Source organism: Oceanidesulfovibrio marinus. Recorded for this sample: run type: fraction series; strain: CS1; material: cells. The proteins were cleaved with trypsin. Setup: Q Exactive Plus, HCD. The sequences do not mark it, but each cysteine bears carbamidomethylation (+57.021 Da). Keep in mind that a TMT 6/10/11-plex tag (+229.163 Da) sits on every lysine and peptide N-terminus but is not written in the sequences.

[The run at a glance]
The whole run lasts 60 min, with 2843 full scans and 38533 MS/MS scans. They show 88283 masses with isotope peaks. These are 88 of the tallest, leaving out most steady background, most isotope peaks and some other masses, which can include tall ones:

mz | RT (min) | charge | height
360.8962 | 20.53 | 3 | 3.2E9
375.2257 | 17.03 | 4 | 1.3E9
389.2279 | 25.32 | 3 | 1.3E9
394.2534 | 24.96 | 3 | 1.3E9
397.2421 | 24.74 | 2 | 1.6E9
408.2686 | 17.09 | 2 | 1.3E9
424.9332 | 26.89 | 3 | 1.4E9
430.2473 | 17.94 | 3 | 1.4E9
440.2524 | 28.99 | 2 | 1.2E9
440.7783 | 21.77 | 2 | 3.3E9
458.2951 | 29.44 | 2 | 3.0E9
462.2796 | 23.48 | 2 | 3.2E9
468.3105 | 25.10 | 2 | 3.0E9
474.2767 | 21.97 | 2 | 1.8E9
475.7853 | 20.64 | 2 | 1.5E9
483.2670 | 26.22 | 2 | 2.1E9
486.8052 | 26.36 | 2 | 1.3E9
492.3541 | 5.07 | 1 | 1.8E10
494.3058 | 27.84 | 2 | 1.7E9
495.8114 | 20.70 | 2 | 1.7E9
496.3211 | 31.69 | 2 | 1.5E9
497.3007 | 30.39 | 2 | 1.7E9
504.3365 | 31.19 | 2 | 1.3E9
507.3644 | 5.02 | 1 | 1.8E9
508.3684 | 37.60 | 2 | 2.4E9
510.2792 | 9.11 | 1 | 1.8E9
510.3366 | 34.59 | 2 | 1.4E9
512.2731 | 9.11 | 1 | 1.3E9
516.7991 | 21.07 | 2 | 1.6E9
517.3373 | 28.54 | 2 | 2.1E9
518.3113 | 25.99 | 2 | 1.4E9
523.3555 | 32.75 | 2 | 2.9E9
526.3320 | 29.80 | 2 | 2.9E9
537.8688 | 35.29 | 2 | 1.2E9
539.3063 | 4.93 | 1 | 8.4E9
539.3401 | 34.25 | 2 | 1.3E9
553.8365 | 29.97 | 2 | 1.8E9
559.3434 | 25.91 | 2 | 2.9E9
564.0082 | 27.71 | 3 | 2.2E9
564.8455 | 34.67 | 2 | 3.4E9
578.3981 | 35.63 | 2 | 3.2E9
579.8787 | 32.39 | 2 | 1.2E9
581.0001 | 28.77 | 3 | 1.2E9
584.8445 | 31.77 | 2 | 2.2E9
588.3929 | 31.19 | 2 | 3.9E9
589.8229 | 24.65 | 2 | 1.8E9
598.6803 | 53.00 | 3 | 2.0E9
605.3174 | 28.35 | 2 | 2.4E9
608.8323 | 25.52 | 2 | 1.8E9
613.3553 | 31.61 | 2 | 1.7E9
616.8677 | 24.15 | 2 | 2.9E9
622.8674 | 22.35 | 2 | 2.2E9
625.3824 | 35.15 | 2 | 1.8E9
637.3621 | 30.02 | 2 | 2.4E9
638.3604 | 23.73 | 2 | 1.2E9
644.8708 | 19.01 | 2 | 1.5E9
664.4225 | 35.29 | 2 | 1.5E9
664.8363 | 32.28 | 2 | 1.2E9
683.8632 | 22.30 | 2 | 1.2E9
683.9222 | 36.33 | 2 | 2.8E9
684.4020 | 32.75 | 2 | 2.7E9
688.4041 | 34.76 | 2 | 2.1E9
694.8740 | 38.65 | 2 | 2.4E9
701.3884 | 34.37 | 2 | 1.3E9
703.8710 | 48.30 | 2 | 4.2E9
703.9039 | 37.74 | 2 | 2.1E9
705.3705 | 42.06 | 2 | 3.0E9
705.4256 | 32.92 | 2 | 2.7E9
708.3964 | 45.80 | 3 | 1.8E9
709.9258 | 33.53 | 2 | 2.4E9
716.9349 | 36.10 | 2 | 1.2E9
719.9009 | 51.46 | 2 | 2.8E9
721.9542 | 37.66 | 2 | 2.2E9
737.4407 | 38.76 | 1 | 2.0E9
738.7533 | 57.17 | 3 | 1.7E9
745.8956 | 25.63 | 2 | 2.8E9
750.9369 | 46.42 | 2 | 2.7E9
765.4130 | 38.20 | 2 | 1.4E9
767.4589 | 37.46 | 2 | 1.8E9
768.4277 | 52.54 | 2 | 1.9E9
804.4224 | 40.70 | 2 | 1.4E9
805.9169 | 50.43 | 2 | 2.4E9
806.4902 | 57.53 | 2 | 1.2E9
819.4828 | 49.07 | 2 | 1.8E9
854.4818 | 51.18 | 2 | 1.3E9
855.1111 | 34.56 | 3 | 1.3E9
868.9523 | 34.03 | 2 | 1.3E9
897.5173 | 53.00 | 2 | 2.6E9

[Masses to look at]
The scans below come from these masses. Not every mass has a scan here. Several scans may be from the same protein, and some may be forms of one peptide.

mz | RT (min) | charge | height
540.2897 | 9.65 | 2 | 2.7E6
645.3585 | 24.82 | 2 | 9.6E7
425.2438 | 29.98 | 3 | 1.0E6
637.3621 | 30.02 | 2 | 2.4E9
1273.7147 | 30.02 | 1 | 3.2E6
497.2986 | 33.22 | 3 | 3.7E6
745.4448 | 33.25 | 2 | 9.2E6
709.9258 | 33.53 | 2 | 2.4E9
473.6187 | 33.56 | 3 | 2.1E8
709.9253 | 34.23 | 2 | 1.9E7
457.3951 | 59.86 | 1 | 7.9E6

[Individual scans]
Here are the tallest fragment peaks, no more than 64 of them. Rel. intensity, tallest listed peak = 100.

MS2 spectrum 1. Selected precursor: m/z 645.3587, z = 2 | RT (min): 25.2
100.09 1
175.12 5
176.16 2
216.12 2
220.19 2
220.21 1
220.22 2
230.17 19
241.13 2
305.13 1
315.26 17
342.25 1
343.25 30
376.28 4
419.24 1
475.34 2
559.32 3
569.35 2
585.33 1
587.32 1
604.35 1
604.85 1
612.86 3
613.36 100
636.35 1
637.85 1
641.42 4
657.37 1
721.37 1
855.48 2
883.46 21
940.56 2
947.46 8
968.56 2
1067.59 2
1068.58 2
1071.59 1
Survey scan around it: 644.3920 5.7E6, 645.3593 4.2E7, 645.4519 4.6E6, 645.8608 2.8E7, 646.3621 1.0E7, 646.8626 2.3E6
Peak annotations:
- 175.12: y1 +R
- 721.37: y6
- 947.46: y8 +PE
- 343.25: b1 +I
- 569.35: b3 +PE
- 855.48: b6 +NAT
- 968.56: b7 +I
- 305.13: y2-NH3
- 657.37: y6-CH4SO
- 883.46: y8-CH4SO
- 315.26: a1
- 940.56: a7
- 613.36: precursor-CH4SO^2
- 636.35: precursor-H2O^2
- 230.17: cleaved tag
Proposed sequence: IPENATIM[+15.9949]R [firm]
Protein: Periplasmic [NiFe] hydrogenase large subunit (DQK91_07035, A0A6P1ZIP9)

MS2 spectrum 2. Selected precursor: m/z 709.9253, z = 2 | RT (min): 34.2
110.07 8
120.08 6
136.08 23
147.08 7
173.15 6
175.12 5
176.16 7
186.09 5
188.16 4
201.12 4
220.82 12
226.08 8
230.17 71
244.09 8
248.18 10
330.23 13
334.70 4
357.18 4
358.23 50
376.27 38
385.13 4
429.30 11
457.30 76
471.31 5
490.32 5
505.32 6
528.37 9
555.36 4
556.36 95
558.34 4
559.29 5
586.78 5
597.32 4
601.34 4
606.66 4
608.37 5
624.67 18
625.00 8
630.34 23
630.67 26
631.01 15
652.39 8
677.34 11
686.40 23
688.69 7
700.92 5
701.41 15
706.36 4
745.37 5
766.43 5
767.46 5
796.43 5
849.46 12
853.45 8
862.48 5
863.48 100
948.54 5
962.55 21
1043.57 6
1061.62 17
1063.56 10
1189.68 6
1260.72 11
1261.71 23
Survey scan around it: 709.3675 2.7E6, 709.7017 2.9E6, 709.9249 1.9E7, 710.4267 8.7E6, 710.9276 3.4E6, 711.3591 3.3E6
Peak annotations:
- 376.27: y1 +K
- 505.32: y2 +E
- 652.39: y3 +F
- 766.43: y4 +N
- 863.48: y5 +P
- 962.55: y6 +V
- 1061.62: y7 +V
- 358.23: b1 +Q
- 457.30: b2 +V
- 556.36: b3 +V
- 767.46: b5 +PN
- 1043.57: b7 +FE
- 330.23: a1
- 429.30: a2
- 528.37: a3
- 700.92: precursor-H2O^2
- 701.41: precursor-NH3^2
- 120.08: immonium F
- 230.17: cleaved tag
Proposed sequence: QVVPNFEK [firm]
Protein: inorganic diphosphatase (DQK91_20870, A0A6M4XCM7)

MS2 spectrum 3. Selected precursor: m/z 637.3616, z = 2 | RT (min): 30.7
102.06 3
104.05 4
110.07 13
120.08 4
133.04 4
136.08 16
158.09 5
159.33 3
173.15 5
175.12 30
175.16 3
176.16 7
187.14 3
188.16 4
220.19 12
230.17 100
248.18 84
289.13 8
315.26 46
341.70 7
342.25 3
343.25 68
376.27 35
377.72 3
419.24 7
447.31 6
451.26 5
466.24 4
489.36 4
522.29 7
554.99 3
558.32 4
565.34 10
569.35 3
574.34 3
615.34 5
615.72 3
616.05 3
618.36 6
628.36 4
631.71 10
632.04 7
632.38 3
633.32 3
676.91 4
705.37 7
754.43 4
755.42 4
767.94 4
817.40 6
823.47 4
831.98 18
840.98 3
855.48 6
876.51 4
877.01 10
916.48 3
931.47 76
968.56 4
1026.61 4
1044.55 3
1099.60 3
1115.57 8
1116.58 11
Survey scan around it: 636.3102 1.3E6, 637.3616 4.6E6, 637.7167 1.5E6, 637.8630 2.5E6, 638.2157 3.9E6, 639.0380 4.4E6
Relative to scan 1, this peptide measures about 15.99 Da lighter. Shared peaks include that scan's b1, b3, b6, b7 and y1. Shifted by that mass: scan 1's y6 to 705.37, y8 to 931.47.
Peak annotations:
- 175.12: y1 +R
- 705.37: y6
- 931.47: y8 +PE
- 466.24: y8^2
- 343.25: b1 +I
- 569.35: b3 +PE
- 754.43: b5 +NA
- 855.48: b6 +T
- 968.56: b7 +I
- 1099.60: b8 +M
- 158.09: y1-NH3
- 289.13: y2-NH3
- 315.26: a1
- 628.36: precursor-H2O^2
- 102.06: immonium E
- 104.05: immonium M
- 230.17: cleaved tag
Proposed sequence: IPENATIMR [firm]
Protein: Periplasmic [NiFe] hydrogenase large subunit (DQK91_07035, A0A6P1ZIP9)

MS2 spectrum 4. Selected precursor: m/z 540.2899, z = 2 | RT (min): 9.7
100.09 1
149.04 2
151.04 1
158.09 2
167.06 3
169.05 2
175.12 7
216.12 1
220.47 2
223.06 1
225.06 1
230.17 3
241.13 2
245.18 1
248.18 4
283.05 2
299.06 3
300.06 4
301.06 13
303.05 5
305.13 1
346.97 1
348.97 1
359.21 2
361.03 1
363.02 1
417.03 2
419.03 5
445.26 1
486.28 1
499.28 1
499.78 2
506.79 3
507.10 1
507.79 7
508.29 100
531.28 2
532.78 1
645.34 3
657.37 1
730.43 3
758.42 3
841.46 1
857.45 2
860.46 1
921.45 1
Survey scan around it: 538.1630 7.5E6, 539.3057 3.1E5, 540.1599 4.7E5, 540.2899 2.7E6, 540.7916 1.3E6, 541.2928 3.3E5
Relative to scan 1, this peptide measures about 210.14 Da lighter. Shared peaks include that scan's y1. Moved by the same mass: that scan's b3 to 359.21 (b1 here), b6 to 645.34 (b4 here), b7 to 758.42 (b5 here).
Peak annotations:
- 175.12: y1 +R
- 359.21: b1 +E
- 645.34: b4 +NAT
- 758.42: b5 +I
- 158.09: y1-NH3
- 305.13: y2-NH3
- 657.37: y6-CH4SO
- 841.46: b6-CH4SO
- 445.26: a2
- 730.43: a5
- 508.29: precursor-CH4SO^2
- 531.28: precursor-H2O^2
- 230.17: cleaved tag
Proposed sequence: ENATIM[+15.9949]R [fair]
Protein: Periplasmic [NiFe] hydrogenase large subunit (DQK91_07035, A0A6P1ZIP9), if the peptide is right

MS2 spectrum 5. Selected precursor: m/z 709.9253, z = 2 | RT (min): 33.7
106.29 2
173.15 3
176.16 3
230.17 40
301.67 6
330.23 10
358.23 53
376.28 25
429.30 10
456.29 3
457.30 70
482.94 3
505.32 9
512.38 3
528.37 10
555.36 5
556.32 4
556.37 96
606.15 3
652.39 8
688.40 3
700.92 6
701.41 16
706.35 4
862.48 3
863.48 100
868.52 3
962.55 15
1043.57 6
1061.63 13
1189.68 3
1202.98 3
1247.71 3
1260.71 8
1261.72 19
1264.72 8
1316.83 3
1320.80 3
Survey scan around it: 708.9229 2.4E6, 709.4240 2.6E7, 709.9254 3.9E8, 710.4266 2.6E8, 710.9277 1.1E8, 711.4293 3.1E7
Same precursor as scan 2. Shared peaks include scan 2's b3, b7, y1, y2, y3, y5, y6 and y7.
Peak annotations:
- 376.28: y1 +K
- 505.32: y2 +E
- 652.39: y3 +F
- 863.48: y5 +PN
- 962.55: y6 +V
- 1061.63: y7 +V
- 358.23: b1 +Q
- 457.30: b2 +V
- 556.37: b3 +V
- 1043.57: b7
- 330.23: a1
- 429.30: a2
- 528.37: a3
- 700.92: precursor-H2O^2
- 701.41: precursor-NH3^2
- 230.17: cleaved tag
Proposed sequence: QVVPNFEK [good]
Protein: inorganic diphosphatase (DQK91_20870, A0A6M4XCM7)

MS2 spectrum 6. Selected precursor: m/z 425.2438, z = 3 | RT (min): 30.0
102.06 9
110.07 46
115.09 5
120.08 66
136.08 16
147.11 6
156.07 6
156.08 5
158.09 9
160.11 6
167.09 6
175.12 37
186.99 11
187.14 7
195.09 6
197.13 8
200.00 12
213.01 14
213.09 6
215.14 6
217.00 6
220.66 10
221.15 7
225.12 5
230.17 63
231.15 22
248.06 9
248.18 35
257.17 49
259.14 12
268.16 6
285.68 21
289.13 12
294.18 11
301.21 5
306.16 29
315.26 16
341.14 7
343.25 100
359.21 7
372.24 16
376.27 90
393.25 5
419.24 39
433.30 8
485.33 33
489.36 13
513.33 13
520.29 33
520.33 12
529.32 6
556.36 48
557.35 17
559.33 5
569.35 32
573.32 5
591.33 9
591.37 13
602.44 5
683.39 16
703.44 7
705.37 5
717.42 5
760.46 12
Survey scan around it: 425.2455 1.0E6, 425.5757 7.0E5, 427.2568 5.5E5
Same neutral mass as scan 3, in a different charge state. Shared peaks include that scan's b1, b3, y1 and y6.
Peak annotations:
- 175.12: y1 +R
- 306.16: y2 +M
- 419.24: y3 +I
- 520.29: y4 +T
- 591.33: y5 +A
- 705.37: y6 +N
- 343.25: b1 +I
- 569.35: b3 +PE
- 683.39: b4 +N
- 158.09: y1-NH3
- 289.13: y2-NH3
- 573.32: y5-H2O
- 315.26: a1
- 341.14: int. PEN
- 102.06: immonium E
- 230.17: cleaved tag
Proposed sequence: IPENATIMR [firm]
Protein: Periplasmic [NiFe] hydrogenase large subunit (DQK91_07035, A0A6P1ZIP9)

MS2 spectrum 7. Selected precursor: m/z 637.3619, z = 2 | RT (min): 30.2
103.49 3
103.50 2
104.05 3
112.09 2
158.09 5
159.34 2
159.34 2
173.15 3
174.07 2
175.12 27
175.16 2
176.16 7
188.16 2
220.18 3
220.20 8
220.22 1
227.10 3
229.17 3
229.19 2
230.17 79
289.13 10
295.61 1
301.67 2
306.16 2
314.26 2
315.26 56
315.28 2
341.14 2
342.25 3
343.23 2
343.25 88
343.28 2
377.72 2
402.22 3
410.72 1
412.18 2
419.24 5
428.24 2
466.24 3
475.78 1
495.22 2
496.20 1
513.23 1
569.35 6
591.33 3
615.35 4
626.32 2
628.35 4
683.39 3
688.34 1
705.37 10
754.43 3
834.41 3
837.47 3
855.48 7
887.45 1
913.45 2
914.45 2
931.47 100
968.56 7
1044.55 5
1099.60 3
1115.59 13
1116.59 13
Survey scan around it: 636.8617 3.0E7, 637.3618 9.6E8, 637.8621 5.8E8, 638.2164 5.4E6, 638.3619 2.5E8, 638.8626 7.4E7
The same neutral mass as scan 6, in a different charge state and at about the same time. Recurring here: that scan's b1, b3, b4, y1, y2, y5 and y6.
Peak annotations:
- 175.12: y1 +R
- 306.16: y2 +M
- 591.33: y5 +ATI
- 705.37: y6 +N
- 834.41: y7 +E
- 931.47: y8 +P
- 466.24: y8^2
- 343.25: b1 +I
- 569.35: b3 +PE
- 683.39: b4 +N
- 754.43: b5 +A
- 855.48: b6 +T
- 968.56: b7 +I
- 1099.60: b8 +M
- 158.09: y1-NH3
- 289.13: y2-NH3
- 402.22: y3-NH3
- 688.34: y6-NH3
- 913.45: y8-H2O
- 837.47: b6-H2O
- 315.26: a1
- 628.35: precursor-H2O^2
- 227.10: int. PE
- 341.14: int. PEN
- 412.18: int. PENA
- 513.23: int. PENAT
- 626.32: int. PENATI
- 104.05: immonium M
- 112.09: immonium R-NH3
- 230.17: cleaved tag
- 914.45: y8-H2O 13C
Proposed sequence: IPENATIMR [firm]
Protein: Periplasmic [NiFe] hydrogenase large subunit (DQK91_07035, A0A6P1ZIP9)

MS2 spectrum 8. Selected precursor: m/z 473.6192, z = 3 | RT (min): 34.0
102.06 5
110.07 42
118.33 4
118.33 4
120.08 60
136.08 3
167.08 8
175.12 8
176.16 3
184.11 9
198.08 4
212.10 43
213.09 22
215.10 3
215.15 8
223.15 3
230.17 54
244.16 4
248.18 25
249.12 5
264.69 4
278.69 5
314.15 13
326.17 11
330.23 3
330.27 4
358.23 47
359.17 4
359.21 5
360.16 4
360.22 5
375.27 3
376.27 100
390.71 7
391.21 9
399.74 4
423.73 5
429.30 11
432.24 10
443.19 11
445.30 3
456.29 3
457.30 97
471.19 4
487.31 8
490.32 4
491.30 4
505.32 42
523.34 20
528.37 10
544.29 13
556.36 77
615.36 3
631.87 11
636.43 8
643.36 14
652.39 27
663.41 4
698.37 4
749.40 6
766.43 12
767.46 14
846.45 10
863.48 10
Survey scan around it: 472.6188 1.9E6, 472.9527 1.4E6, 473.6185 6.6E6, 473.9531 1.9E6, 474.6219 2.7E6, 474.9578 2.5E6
The same neutral mass as scan 2, at another charge and at about the same time. The peaks in common include that scan's b2, b3, b5, y1, y2, y3, y4 and y5.
Peak annotations:
- 376.27: y1 +K
- 505.32: y2 +E
- 652.39: y3 +F
- 766.43: y4 +N
- 863.48: y5 +P
- 432.24: y5^2
- 358.23: b1 +Q
- 457.30: b2 +V
- 556.36: b3 +V
- 767.46: b5 +PN
- 487.31: y2-H2O
- 244.16: y2-H2O^2
- 749.40: y4-NH3
- 846.45: y5-NH3
- 423.73: y5-NH3^2
- 330.23: a1
- 429.30: a2
- 528.37: a3
- 184.11: int. PN-CO
- 212.10: int. PN
- 359.17: int. PNF
- 102.06: immonium E
- 120.08: immonium F
- 230.17: cleaved tag
Proposed sequence: QVVPNFEK [firm]
Protein: inorganic diphosphatase (DQK91_20870, A0A6M4XCM7)

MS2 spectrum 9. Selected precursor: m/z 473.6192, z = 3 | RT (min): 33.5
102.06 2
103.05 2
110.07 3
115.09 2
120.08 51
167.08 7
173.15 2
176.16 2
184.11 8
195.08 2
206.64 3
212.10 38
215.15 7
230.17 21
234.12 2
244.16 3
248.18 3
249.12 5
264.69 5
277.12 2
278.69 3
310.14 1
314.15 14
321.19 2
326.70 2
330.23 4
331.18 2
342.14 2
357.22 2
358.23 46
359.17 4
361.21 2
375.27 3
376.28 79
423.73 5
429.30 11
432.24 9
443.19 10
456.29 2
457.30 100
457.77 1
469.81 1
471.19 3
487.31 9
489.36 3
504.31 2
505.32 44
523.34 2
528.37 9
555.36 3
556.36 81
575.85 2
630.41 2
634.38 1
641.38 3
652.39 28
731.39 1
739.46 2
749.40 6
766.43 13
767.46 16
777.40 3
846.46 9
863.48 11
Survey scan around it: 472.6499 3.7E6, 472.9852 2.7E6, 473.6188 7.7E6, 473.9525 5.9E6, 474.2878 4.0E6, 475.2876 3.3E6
The same precursor as scan 8. Shared peaks include that scan's b3, b5, y1, y2, y3, y4, y5 and y5^2.
Peak annotations:
- 376.28: y1 +K
- 505.32: y2 +E
- 652.39: y3 +F
- 326.70: y3^2
- 766.43: y4 +N
- 863.48: y5 +P
- 432.24: y5^2
- 358.23: b1 +Q
- 457.30: b2 +V
- 556.36: b3 +V
- 767.46: b5 +PN
- 487.31: y2-H2O
- 244.16: y2-H2O^2
- 634.38: y3-H2O
- 749.40: y4-NH3
- 846.46: y5-NH3
- 423.73: y5-NH3^2
- 330.23: a1
- 429.30: a2
- 528.37: a3
- 739.46: a5
- 184.11: int. PN-CO
- 212.10: int. PN
- 249.12: int. FE-CO
- 277.12: int. FE
- 359.17: int. PNF
- 102.06: immonium E
- 120.08: immonium F
- 230.17: cleaved tag
Proposed sequence: QVVPNFEK [firm]
Protein: inorganic diphosphatase (DQK91_20870, A0A6M4XCM7)

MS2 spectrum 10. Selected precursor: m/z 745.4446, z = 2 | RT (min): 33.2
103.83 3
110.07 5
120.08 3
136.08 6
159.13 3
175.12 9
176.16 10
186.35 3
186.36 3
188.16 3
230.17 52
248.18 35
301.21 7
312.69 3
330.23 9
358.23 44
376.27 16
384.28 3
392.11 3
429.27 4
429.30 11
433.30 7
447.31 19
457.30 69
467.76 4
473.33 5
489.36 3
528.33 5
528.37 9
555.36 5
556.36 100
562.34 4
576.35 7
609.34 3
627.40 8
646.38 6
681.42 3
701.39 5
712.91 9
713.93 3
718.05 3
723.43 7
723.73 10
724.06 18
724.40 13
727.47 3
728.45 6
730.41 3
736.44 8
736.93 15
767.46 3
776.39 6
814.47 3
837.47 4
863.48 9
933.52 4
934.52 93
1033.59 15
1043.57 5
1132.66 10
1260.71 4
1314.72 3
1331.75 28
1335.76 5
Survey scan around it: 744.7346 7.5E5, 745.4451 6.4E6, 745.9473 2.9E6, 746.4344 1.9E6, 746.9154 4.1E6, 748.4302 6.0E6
Against scan 2, the neutral mass is about 71.04 Da heavier. Recurring here: scan 2's b1, b2, b3, b5 and b7. Shifted by that mass: that scan's y1 to 447.31 (y2 here), y2 to 576.35 (y3 here), y3 to 723.43 (y4 here), y4 to 837.47 (y5 here), y5 to 934.52 (y6 here).
Peak annotations:
- 447.31: y2 +KA
- 576.35: y3 +E
- 723.43: y4 +F
- 837.47: y5 +N
- 934.52: y6 +P
- 467.76: y6^2
- 1033.59: y7 +V
- 1132.66: y8 +V
- 358.23: b1 +Q
- 457.30: b2 +V
- 556.36: b3 +V
- 767.46: b5 +PN
- 1043.57: b7 +FE
- 330.23: a1
- 429.30: a2
- 528.37: a3
- 736.44: precursor-H2O^2
- 736.93: precursor-NH3^2
- 120.08: immonium F
- 230.17: cleaved tag
Proposed sequence: QVVPNFEKA [firm]
Protein: inorganic diphosphatase (DQK91_20870, A0A6M4XCM7)

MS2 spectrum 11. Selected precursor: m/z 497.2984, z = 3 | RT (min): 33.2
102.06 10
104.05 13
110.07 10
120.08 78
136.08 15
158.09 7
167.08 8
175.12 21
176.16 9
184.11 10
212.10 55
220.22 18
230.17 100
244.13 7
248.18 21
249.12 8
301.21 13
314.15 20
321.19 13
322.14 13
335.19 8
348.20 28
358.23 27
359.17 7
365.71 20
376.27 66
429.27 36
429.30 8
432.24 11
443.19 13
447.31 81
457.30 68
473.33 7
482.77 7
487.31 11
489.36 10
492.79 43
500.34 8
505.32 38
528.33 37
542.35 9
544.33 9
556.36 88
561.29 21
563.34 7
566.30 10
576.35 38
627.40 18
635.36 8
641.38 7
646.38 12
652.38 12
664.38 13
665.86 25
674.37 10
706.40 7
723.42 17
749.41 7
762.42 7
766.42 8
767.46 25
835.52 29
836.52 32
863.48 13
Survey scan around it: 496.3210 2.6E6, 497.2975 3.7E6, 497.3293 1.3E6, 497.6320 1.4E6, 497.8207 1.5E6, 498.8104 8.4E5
The same neutral mass as scan 10, at another charge and at about the same time. Recurring here: that scan's b1, b2, b3, b5, y2, y3 and y4.
Peak annotations:
- 447.31: y2 +KA
- 576.35: y3 +E
- 723.42: y4 +F
- 358.23: b1 +Q
- 457.30: b2 +V
- 556.36: b3 +V
- 767.46: b5 +PN
- 706.40: y4-NH3
- 429.30: a2
- 359.17: int. PNF
- 102.06: immonium E
- 120.08: immonium F
- 230.17: cleaved tag
Proposed sequence: QVVPNFEKA [firm]
Protein: inorganic diphosphatase (DQK91_20870, A0A6M4XCM7)

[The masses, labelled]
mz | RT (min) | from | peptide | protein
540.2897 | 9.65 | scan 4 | ENATIM[+15.9949]R (uncertain) | Periplasmic [NiFe] hydrogenase large subunit (A0A6P1ZIP9), if the peptide is right
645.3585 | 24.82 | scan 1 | IPENATIM[+15.9949]R | Periplasmic [NiFe] hydrogenase large subunit (A0A6P1ZIP9)
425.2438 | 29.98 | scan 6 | IPENATIMR | Periplasmic [NiFe] hydrogenase large subunit (A0A6P1ZIP9)
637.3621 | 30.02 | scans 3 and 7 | IPENATIMR | Periplasmic [NiFe] hydrogenase large subunit (A0A6P1ZIP9)
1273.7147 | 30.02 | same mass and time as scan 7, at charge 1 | IPENATIMR | Periplasmic [NiFe] hydrogenase large subunit (A0A6P1ZIP9)
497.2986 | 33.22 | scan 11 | QVVPNFEKA | inorganic diphosphatase (A0A6M4XCM7)
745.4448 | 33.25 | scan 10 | QVVPNFEKA | inorganic diphosphatase (A0A6M4XCM7)
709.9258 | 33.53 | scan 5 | QVVPNFEK | inorganic diphosphatase (A0A6M4XCM7)
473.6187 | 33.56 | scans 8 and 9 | QVVPNFEK | inorganic diphosphatase (A0A6M4XCM7)
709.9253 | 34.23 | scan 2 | QVVPNFEK | inorganic diphosphatase (A0A6M4XCM7)
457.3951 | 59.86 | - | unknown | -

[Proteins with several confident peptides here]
- Scans 2, 5, 8, 9, 10 and 11: 2 peptides of inorganic diphosphatase (DQK91_20870, A0A6M4XCM7). These scans cover residues 294-302 of its 306 residues.